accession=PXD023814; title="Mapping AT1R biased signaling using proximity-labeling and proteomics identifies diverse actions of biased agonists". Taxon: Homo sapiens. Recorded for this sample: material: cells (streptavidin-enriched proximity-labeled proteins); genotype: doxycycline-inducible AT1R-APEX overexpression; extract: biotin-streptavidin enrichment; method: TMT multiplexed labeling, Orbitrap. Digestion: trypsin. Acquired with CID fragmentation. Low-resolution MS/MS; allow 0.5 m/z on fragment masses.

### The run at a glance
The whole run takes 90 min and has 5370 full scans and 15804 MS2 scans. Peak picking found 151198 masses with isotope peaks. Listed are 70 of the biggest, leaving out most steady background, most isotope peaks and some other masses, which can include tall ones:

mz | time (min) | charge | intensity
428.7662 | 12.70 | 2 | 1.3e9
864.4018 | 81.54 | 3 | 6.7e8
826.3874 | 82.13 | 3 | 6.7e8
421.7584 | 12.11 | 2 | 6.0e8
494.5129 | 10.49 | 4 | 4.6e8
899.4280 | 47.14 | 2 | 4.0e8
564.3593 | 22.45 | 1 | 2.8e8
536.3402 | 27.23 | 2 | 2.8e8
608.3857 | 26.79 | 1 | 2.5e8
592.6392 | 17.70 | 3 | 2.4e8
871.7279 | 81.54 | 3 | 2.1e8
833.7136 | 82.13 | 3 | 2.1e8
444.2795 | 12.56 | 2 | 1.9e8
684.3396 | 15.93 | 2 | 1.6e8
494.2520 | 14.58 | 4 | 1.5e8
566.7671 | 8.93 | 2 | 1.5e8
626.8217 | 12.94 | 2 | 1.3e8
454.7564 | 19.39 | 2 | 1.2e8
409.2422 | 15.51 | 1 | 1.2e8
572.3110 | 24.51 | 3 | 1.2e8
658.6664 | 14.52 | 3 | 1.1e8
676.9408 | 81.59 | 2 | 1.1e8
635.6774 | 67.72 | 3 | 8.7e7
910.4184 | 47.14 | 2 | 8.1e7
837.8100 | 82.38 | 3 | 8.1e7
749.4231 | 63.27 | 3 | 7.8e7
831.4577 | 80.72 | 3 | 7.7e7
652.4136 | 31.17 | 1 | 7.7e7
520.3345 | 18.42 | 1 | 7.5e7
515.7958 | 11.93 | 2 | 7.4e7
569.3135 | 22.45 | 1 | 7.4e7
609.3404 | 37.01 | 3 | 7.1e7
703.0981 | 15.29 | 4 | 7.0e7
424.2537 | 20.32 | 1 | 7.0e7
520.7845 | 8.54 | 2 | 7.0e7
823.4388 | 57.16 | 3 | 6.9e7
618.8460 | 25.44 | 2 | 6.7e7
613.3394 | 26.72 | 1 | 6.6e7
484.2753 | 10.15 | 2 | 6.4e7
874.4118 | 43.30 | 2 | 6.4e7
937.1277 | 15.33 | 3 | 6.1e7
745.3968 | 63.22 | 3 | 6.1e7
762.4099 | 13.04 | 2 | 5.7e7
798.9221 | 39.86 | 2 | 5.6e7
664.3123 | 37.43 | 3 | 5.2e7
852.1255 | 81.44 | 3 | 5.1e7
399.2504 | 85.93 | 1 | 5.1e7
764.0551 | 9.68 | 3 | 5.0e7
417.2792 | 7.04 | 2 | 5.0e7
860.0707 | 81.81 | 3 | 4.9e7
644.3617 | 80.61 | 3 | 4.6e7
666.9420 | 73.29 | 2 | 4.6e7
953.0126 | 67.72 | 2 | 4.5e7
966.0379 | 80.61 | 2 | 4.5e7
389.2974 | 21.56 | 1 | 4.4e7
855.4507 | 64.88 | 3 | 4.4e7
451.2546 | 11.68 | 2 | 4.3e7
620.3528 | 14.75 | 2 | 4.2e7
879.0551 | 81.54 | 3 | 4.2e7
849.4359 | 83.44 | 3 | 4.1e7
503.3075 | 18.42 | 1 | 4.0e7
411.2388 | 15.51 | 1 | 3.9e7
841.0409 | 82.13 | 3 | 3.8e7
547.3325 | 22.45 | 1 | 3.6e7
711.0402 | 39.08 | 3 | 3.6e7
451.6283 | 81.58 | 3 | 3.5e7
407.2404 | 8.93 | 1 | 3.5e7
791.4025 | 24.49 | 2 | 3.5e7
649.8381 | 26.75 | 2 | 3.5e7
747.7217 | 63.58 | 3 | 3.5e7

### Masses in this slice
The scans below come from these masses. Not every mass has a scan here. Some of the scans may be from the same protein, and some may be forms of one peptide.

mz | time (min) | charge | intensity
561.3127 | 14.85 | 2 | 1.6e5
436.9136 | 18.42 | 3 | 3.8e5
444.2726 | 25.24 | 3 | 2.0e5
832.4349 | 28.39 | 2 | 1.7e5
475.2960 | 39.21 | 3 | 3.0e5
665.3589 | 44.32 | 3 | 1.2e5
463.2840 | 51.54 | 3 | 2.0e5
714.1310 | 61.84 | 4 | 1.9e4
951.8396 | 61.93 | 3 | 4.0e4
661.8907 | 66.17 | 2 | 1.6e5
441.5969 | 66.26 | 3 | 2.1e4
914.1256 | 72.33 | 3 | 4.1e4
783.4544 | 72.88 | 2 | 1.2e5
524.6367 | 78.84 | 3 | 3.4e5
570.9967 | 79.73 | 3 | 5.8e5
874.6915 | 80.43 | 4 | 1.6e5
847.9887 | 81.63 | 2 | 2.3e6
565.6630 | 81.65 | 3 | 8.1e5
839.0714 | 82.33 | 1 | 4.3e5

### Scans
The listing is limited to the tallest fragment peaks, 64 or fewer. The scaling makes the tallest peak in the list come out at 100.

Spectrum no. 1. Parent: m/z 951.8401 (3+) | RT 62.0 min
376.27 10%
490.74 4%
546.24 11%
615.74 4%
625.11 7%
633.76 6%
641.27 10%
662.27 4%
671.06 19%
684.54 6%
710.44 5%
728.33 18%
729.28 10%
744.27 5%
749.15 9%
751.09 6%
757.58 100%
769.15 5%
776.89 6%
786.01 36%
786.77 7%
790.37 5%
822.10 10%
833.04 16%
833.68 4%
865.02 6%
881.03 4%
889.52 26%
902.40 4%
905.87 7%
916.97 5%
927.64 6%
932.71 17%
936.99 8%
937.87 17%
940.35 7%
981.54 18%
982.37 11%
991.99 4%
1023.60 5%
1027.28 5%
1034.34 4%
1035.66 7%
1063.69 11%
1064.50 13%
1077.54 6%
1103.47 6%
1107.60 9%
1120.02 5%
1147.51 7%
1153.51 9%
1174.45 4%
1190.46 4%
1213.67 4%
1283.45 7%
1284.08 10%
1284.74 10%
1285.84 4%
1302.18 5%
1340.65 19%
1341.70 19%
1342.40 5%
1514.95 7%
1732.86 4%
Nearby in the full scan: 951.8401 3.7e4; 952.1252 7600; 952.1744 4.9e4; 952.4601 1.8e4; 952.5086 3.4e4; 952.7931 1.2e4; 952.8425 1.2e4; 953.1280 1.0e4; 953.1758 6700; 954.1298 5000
Labelled peaks: 376.27 (y1 +K[TMT6plex]), 546.24 (y3 +GL), 790.37 (y5 +DE), 1034.34 (y7 +ED), 1147.51 (y8 +L), 757.58 (y12++), 786.01 (y13++ +G), 865.02 (y15++ +SA), 936.99 (y17++ +GS), 1063.69 (y20++ +PGV), 1284.08 (y24++), 641.27 (b4), 728.33 (b5 +S), 981.54 (b8 +PGV), 1283.45 (b12), 1340.65 (b13 +G), 671.06 (b13++), 776.89 (y13-H2O++), 1023.60 (b20-H2O++), 729.28 (b5 M+1), 982.37 (b8 M+1), 1341.70 (b13 M+1)
Assignment: [TMT6plex]-GIQLSPGVGSSAGPPGDLEDDEGLK[TMT6plex]
P(correct): 0.99

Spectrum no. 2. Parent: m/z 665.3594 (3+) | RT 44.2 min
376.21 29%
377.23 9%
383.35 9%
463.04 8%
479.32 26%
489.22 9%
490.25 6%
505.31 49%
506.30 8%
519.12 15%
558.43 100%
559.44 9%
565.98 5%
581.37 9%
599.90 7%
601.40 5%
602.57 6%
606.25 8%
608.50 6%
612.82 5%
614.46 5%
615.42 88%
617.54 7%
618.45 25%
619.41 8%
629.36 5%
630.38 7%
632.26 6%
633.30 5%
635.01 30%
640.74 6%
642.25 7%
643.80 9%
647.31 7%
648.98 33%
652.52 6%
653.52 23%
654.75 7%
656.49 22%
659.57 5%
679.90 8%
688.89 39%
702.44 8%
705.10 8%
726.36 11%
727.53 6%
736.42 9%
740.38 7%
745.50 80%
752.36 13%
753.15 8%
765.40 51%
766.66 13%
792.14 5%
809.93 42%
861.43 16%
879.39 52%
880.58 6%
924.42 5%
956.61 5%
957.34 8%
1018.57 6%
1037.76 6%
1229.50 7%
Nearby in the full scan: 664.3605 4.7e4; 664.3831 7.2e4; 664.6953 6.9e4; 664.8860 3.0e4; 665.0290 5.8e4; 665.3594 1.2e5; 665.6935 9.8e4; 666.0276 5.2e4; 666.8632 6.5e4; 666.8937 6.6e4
Labelled peaks: 376.21 (y1 +K[TMT6plex]), 505.31 (y2 +E), 618.45 (y3 +L), 765.40 (y4 +F), 383.35 (y4++), 1018.57 (y7 +PGV), 558.43 (y8++ +P), 879.39 (b7), 489.22 (b8++ +P), 565.98 (b10++ +PG), 1229.50 (b11 +V), 615.42 (b11++), 745.50 (b13++ +FL), 809.93 (b14++ +E), 861.43 (b7-H2O), 606.25 (b11-H2O++), 736.42 (b13-H2O++), 688.89 (y11++ or b12++), 752.36 (y13-NH3++ or y13-H2O++), 377.23 (y1 M+1), 506.30 (y2 M+1), 619.41 (y3 M+1), 880.58 (b7 M+1)
Assignment: [TMT6plex]-EDSGSSSPPGVFLEK[TMT6plex]
P(correct): 0.99

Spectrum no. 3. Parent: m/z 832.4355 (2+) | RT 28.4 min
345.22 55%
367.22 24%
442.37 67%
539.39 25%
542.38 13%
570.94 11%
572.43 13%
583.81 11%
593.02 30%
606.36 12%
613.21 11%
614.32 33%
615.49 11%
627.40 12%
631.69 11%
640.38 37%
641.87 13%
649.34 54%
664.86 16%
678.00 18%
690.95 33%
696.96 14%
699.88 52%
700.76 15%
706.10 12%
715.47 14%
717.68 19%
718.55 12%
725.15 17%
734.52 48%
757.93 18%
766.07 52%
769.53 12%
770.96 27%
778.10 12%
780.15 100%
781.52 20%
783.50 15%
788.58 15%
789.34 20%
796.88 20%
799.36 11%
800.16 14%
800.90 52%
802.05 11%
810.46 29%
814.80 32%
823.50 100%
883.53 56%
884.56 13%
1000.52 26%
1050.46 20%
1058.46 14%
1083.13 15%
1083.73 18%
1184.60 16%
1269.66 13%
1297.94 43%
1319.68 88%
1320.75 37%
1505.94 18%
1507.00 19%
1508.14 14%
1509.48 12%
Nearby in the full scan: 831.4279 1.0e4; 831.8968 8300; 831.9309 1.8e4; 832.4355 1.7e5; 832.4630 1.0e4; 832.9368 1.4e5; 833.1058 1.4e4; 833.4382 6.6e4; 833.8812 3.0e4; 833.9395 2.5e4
Labelled peaks: 367.22 (y3 +TC[Carbamidomethyl]S), 781.52 (y7), 1050.46 (y10 +PGD), 1319.68 (y12 +LR), 345.22 (b1 +[TMT6plex]-D), 614.32 (b3 +LR), 883.53 (b6 +PGD), 442.37 (b6++), 1083.73 (b8 +TV), 542.38 (b8++), 1184.60 (b9 +T), 593.02 (b9++), 649.34 (b10++ +I), 699.88 (b11++ +T), 780.15 (b12++ +C[Carbamidomethyl]), 823.50 (parent-H2O++), 615.49 (b3 M+1), 884.56 (b6 M+1), 1320.75 (y12 M+1)
Assignment: [TMT6plex]-DLRPGDTVTITC[Carbamidomethyl]S
P(correct): 0.99

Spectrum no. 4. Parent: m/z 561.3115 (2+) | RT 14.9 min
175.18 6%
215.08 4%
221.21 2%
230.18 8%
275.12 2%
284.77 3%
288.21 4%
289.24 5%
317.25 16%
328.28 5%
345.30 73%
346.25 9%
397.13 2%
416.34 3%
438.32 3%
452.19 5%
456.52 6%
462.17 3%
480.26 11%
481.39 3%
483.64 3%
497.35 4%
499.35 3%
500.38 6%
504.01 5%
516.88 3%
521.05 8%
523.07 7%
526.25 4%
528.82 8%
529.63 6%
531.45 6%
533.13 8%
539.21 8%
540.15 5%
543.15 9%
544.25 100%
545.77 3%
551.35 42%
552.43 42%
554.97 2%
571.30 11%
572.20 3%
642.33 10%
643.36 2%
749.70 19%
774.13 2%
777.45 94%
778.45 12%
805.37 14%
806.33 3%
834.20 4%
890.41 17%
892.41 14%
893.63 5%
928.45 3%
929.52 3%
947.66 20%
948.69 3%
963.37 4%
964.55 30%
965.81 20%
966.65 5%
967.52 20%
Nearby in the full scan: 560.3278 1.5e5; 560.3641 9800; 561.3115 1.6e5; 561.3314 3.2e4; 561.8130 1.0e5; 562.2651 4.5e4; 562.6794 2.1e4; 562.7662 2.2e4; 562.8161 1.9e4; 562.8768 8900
Labelled peaks: 175.18 (y1 +R), 345.30 (y3 +LG), 571.30 (y5 +PE), 642.33 (y6 +A), 805.37 (y7 +Y), 317.25 (b1 +[TMT6plex]-S), 480.26 (b2 +Y), 551.35 (b3 +A), 777.45 (b5 +PE), 890.41 (b6 +L), 947.66 (b7 +G), 215.08 (y2-NH3), 328.28 (y3-NH3), 289.24 (a1), 481.39 (b2 M+1), 572.20 (y5 M+1), 643.36 (y6 M+1), 778.45 (b5 M+1), 806.33 (y7 M+1), 948.69 (b7 M+1)
Assignment: [TMT6plex]-SYAPELGR
P(correct): 0.99

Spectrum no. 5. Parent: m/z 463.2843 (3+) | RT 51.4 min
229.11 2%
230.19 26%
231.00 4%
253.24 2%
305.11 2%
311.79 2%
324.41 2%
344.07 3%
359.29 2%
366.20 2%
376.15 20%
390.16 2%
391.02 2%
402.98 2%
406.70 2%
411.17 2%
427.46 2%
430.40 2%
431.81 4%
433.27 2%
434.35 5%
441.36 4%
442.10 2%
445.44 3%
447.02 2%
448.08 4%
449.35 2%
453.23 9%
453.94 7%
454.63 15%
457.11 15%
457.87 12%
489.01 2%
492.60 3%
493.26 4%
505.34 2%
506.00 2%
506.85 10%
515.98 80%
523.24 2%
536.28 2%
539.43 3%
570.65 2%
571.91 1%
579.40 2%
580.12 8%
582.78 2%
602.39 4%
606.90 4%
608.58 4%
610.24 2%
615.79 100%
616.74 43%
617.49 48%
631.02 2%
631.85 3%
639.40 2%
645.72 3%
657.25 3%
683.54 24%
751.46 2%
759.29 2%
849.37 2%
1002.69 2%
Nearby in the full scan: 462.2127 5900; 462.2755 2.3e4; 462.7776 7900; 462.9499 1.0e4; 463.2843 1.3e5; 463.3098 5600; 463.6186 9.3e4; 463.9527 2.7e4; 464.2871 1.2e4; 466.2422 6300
Labelled peaks: -
Assignment: not identified

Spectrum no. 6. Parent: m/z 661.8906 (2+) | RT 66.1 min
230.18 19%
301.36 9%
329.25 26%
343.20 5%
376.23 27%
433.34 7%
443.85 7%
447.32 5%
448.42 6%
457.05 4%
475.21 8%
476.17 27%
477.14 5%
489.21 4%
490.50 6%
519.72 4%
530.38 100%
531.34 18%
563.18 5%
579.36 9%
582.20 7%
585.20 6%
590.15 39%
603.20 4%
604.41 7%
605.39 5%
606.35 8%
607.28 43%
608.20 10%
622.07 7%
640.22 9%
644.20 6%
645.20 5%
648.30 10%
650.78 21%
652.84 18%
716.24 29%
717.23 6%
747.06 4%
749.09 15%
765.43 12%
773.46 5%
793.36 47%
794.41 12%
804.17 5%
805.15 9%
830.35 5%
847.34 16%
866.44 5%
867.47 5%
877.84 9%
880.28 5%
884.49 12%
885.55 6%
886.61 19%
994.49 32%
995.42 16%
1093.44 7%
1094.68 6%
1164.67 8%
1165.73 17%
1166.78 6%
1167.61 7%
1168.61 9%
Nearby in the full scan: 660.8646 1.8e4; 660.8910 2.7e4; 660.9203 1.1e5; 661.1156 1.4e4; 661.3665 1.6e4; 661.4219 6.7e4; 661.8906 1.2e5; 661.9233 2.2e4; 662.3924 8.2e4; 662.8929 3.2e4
Labelled peaks: 376.23 (y1 +K[TMT6plex]), 433.34 (y2 +G), 530.38 (y3 +P), 716.24 (y4 +W), 847.34 (y5 +M), 994.49 (y6 +F), 329.25 (b1 +[TMT6plex]-V), 476.17 (b2 +F), 607.28 (b3 +M), 793.36 (b4 +W), 830.35 (y5-NH3), 301.36 (a1), 448.42 (a2), 579.36 (a3), 765.43 (a4), 652.84 (parent-H2O++), 477.14 (b2 M+1), 531.34 (y3 M+1), 608.20 (b3 M+1), 717.23 (y4 M+1), 794.41 (b4 M+1), 995.42 (y6 M+1)
Assignment: [TMT6plex]-VFMWPGK[TMT6plex]
P(correct): 0.99

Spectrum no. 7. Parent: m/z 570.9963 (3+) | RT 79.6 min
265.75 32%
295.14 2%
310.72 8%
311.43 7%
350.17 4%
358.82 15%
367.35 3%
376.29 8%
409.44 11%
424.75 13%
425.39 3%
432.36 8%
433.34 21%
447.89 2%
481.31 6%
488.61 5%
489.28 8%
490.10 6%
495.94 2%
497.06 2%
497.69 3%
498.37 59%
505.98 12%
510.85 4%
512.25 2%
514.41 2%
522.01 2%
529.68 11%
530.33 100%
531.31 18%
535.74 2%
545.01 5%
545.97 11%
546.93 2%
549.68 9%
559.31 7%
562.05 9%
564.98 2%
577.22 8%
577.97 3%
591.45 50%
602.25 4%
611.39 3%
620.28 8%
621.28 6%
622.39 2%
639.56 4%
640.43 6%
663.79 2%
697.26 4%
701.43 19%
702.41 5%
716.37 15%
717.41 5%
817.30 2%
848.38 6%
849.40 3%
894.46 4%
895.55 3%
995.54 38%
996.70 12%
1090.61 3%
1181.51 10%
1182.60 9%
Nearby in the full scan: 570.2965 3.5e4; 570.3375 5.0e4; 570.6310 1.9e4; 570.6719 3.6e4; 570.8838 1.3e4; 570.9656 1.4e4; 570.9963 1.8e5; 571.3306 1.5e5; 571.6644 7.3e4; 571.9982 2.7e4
Relative to scan 6, the neutral mass is about 388.20 Da heavier. The peaks in common include scan 6's y1, y2, y3 and y4. Moved by the same mass: scan 6's b3 to 995.54 (b7 here), b4 to 1181.51 (b8 here).
Labelled peaks: 376.29 (y1 +K[TMT6plex]), 433.34 (y2 +G), 530.33 (y3 +P), 265.75 (y3++), 716.37 (y4 +W), 358.82 (y4++), 432.36 (y5++ +M[Oxidation]), 505.98 (y6++ +F), 602.25 (b4), 701.43 (b5 +V), 848.38 (b6 +F), 424.75 (b6++), 995.54 (b7 +M[Oxidation]), 498.37 (b7++), 1181.51 (b8 +W), 591.45 (b8++), 489.28 (b7-H2O++), 702.41 (b5 M+1), 717.41 (y4 M+1), 849.40 (b6 M+1), 996.70 (b7 M+1), 1182.60 (b8 M+1)
Assignment: [TMT6plex]-SLTAVFM[Oxidation]WPGK[TMT6plex]
P(correct): 0.99

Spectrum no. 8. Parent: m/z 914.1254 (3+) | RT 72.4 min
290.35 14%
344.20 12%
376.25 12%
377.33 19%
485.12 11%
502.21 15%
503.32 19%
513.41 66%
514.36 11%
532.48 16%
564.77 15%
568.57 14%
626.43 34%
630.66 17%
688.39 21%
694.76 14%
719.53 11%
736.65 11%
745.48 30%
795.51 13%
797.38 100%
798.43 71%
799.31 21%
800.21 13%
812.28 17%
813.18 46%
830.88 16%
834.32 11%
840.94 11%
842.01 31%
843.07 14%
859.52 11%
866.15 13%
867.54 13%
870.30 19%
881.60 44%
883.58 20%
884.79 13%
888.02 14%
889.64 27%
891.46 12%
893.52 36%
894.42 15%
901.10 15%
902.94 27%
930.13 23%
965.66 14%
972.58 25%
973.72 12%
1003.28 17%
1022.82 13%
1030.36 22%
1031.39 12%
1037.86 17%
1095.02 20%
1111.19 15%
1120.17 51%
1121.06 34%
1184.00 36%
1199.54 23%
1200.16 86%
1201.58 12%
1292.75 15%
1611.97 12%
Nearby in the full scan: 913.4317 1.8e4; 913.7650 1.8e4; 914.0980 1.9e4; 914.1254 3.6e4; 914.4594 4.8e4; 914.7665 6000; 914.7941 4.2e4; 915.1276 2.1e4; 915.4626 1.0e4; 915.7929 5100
Labelled peaks: 376.25 (y1 +K[TMT6plex]), 513.41 (y2 +H), 626.43 (y3 +L), 812.28 (y4 +W), 883.58 (y5 +A), 745.48 (y10++), 867.54 (y12++ +ED), 972.58 (y14++ +IP), 1030.36 (y15++ +D), 1199.54 (y18++ +PLE), 797.38 (b5), 795.51 (y4-NH3), 514.36 (y2 M+1)
Assignment: [TMT6plex]-IPLEDIPEDDDEC[Carbamidomethyl]SAWLHK[TMT6plex]
P(correct): 0.99

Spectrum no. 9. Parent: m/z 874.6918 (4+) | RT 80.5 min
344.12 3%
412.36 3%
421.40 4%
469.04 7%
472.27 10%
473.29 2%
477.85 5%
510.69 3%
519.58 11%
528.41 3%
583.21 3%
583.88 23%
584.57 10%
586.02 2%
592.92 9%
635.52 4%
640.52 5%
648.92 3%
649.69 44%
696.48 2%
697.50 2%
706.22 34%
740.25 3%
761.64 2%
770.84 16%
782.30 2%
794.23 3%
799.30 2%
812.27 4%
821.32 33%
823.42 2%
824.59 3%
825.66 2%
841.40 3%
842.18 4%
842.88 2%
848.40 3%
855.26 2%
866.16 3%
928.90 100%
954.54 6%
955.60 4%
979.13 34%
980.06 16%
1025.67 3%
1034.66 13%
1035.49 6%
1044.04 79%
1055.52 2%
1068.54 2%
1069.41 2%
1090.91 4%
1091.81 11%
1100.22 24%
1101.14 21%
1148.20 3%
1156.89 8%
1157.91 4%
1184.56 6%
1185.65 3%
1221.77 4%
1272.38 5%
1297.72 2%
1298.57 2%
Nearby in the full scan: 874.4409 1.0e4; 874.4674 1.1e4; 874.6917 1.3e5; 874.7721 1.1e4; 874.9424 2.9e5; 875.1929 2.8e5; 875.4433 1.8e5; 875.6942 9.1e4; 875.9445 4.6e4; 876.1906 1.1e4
Labelled peaks: 928.90 (y17++), 979.13 (y18++ +T), 1100.22 (y20++ +LE), 472.27 (b2 +[TMT6plex]-NQ), 740.25 (b5 +PGN), 841.40 (b6 +T), 954.54 (b7 +L), 1055.52 (b8 +T), 1184.56 (b9 +E), 592.92 (b9++), 1297.72 (b10 +I), 649.69 (b10++), 706.22 (b11++ +L), 1034.66 (y19-H2O++), 473.29 (b2 M+1), 1185.65 (b9 M+1), 1298.57 (b10 M+1)
Assignment: [TMT6plex]-NQPGNTLTEILETPATAQQEVDHATDMVSR
P(correct): 0.90

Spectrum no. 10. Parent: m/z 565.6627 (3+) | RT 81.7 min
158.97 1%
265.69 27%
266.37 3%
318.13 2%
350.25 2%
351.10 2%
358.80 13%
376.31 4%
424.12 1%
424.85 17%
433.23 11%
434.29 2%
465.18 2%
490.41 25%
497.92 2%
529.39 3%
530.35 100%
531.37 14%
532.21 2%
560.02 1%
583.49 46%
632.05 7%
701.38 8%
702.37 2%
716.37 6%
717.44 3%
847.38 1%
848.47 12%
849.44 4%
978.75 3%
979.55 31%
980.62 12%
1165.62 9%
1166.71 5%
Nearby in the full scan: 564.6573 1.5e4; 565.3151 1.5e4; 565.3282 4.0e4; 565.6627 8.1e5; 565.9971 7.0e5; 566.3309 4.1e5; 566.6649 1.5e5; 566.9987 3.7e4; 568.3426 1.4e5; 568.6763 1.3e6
Compared with scan 7, the neutral mass is about 16.00 Da lighter. Recurring here: that scan's b6, b6++, y1, y2, y3, y3++, y4 and y4++. Shifted by that mass, divided by the ion's charge: scan 7's b7 to 979.55, b7++ to 490.41, b8 to 1165.62, b8++ to 583.49.
Labelled peaks: 376.31 (y1 +K[TMT6plex]), 433.23 (y2 +G), 530.35 (y3 +P), 265.69 (y3++), 716.37 (y4 +W), 358.80 (y4++), 847.38 (y5 +M), 701.38 (b5), 848.47 (b6 +F), 424.85 (b6++), 979.55 (b7 +M), 490.41 (b7++), 1165.62 (b8 +W), 583.49 (b8++), 632.05 (b9++ +P), 434.29 (y2 M+1), 702.37 (b5 M+1), 717.44 (y4 M+1), 849.44 (b6 M+1), 980.62 (b7 M+1), 1166.71 (b8 M+1)
Assignment: [TMT6plex]-SLTAVFMWPGK[TMT6plex]
P(correct): 0.99

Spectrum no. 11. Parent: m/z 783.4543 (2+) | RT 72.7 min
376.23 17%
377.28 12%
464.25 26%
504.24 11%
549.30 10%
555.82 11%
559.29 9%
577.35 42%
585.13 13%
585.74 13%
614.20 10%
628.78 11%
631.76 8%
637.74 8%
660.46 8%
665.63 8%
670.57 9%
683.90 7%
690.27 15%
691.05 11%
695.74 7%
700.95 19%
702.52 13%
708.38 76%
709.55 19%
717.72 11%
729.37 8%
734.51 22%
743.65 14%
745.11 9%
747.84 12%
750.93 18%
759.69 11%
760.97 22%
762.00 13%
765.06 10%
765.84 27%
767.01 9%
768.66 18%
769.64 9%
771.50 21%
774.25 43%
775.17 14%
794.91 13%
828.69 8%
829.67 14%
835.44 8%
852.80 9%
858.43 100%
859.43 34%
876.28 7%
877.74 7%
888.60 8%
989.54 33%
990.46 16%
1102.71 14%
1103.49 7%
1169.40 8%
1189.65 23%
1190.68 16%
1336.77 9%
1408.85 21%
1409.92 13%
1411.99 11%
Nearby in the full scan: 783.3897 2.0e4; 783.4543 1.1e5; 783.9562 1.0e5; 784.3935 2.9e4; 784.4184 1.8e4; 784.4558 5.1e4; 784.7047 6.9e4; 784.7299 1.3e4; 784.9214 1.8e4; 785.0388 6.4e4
Labelled peaks: 376.23 (y1 +K[TMT6plex]), 504.24 (y2 +Q), 858.43 (y5 +PAW), 989.54 (y6 +M), 1102.71 (y7 +I), 1189.65 (y8 +S), 464.25 (b2 +[TMT6plex]-FS), 577.35 (b3 +I), 708.38 (b4 +M), 876.28 (b6 +PA), 559.29 (b3-H2O), 549.30 (a3), 690.27 (y3 or b4-H2O), 774.25 (parent-H2O++), 709.55 (b4 M+1), 859.43 (y5 M+1), 990.46 (y6 M+1)
Assignment: [TMT6plex]-FSIMPAWQK[TMT6plex]
P(correct): 0.99

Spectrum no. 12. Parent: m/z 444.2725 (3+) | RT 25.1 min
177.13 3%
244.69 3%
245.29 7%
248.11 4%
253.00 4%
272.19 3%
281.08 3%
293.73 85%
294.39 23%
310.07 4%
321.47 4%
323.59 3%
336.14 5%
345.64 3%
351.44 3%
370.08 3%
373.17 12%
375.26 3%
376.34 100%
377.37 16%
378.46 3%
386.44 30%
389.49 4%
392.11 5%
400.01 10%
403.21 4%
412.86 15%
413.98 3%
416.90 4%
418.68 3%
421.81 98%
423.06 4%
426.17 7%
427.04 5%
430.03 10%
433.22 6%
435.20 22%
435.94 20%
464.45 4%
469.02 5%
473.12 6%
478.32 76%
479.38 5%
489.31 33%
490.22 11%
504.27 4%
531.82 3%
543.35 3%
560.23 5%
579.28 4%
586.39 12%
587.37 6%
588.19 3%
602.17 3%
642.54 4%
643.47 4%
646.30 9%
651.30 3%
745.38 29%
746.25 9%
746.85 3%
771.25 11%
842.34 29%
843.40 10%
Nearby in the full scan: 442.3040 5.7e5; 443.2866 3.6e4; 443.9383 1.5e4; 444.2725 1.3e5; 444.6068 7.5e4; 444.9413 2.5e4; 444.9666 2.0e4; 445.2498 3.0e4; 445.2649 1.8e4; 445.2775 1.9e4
Labelled peaks: 376.34 (y1 +K[TMT6plex]), 489.31 (y2 +L), 560.23 (y3 +A), 745.38 (y5 +GQ), 373.17 (y5++), 430.03 (y6++ +L), 473.12 (b2 +[TMT6plex]-EN), 586.39 (b3 +L), 293.73 (b3++), 771.25 (b5 +GQ), 386.44 (b5++), 842.34 (b6 +A), 421.81 (b6++), 478.32 (b7++ +L), 412.86 (b6-H2O++), 377.37 (y1 M+1), 490.22 (y2 M+1), 587.37 (b3 M+1), 746.25 (y5 M+1), 843.40 (b6 M+1)
Assignment: [TMT6plex]-ENLGQALK[TMT6plex]
P(correct): 0.90

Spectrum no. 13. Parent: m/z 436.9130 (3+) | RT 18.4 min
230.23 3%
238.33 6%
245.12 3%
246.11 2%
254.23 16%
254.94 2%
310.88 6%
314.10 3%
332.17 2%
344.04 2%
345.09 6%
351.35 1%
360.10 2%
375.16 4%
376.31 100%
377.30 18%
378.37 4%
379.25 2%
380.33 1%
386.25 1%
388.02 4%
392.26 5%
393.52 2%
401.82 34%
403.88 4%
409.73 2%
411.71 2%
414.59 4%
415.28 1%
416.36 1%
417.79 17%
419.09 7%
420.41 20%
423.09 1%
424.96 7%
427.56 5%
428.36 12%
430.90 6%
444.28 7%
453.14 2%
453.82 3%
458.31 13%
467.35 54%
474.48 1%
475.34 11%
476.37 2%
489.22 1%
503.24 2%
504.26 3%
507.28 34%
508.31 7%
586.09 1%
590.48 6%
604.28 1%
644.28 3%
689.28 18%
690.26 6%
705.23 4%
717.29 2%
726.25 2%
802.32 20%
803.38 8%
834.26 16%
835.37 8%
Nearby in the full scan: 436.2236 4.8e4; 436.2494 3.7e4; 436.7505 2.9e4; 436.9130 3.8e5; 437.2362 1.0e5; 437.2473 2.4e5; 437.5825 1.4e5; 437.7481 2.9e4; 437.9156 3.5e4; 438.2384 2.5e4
Labelled peaks: 376.31 (y1 +K[TMT6plex]), 475.34 (y2 +V), 590.48 (y3 +D), 689.28 (y4 +V), 401.82 (y5++ +N), 834.26 (b5), 417.79 (b5++), 476.37 (y2 M+1), 690.26 (y4 M+1), 835.37 (b5 M+1)
Assignment: [TMT6plex]-M[Oxidation]ENVDVK[TMT6plex]
P(correct): 0.99

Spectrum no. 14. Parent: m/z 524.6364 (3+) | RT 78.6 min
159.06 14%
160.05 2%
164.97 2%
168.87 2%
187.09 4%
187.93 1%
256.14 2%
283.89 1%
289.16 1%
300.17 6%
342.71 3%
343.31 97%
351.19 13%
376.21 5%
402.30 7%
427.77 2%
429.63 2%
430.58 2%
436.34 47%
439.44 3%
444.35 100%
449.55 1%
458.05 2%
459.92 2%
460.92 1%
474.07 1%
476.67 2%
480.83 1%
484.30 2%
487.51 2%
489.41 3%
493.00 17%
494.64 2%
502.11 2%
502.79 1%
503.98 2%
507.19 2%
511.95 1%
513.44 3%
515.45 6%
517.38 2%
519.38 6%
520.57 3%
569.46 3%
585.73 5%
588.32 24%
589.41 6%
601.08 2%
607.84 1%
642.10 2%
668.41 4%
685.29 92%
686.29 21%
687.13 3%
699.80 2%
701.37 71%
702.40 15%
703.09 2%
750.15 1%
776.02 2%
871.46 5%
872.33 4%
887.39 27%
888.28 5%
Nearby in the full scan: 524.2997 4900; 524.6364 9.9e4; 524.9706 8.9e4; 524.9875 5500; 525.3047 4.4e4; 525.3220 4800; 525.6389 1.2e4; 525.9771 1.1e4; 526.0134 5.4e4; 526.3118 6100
Labelled peaks: 685.29 (y5), 343.31 (y5++), 871.46 (y6 +W), 436.34 (y6++), 489.41 (b3 +[TMT6plex]-TAS), 701.37 (b5 +VL), 351.19 (b5++), 887.39 (b6 +W), 444.35 (b6++), 493.00 (y7++ or b7++), 588.32 (y4 or b4), 159.06 (imm W), 686.29 (y5 M+1), 702.40 (b5 M+1), 872.33 (y6 M+1), 888.28 (b6 M+1)
Assignment: [TMT6plex]-TASVLWPWINR
P(correct): 0.99

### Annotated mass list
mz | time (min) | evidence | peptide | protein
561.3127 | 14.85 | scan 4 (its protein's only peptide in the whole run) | [TMT6plex]-SYAPELGR | VIPAS39 (rests on one peptide)
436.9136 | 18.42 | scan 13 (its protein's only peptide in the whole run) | [TMT6plex]-M[Oxidation]ENVDVK[TMT6plex] | ATCAY (rests on one peptide)
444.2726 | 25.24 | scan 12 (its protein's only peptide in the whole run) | [TMT6plex]-ENLGQALK[TMT6plex] | HAUS5 (rests on one peptide)
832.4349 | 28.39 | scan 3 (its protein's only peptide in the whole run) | [TMT6plex]-DLRPGDTVTITC[Carbamidomethyl]S | CD276 (rests on one peptide)
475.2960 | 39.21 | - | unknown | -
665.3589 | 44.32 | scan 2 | [TMT6plex]-EDSGSSSPPGVFLEK[TMT6plex] | ARHGAP39
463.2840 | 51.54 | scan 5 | unknown | -
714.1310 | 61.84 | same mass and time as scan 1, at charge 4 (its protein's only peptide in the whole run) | [TMT6plex]-GIQLSPGVGSSAGPPGDLEDDEGLK[TMT6plex] | GIGYF1 (rests on one peptide)
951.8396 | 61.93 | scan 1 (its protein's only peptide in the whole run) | [TMT6plex]-GIQLSPGVGSSAGPPGDLEDDEGLK[TMT6plex] | GIGYF1 (rests on one peptide)
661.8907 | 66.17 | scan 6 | [TMT6plex]-VFMWPGK[TMT6plex] | SLC29A1
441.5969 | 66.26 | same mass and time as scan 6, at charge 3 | [TMT6plex]-VFMWPGK[TMT6plex] | SLC29A1
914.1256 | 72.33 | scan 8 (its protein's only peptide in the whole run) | [TMT6plex]-IPLEDIPEDDDEC[Carbamidomethyl]SAWLHK[TMT6plex] | AGPAT4 (rests on one peptide)
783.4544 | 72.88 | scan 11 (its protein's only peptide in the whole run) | [TMT6plex]-FSIMPAWQK[TMT6plex] | CRACD (rests on one peptide)
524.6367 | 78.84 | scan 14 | [TMT6plex]-TASVLWPWINR | IRAK1
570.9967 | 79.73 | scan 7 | [TMT6plex]-SLTAVFM[Oxidation]WPGK[TMT6plex] | SLC29A1
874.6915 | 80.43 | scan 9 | [TMT6plex]-NQPGNTLTEILETPATAQQEVDHATDMVSR | IQGAP2
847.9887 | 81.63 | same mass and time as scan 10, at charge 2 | [TMT6plex]-SLTAVFMWPGK[TMT6plex] | SLC29A1
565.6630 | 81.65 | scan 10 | [TMT6plex]-SLTAVFMWPGK[TMT6plex] | SLC29A1
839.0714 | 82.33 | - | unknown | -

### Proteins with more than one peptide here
- Scans 6, 7 and 10: 2 peptides of Equilibrative nucleoside transporter 1 (SLC29A1, Q99808). These scans cover residues 346-356 of its 456 residues.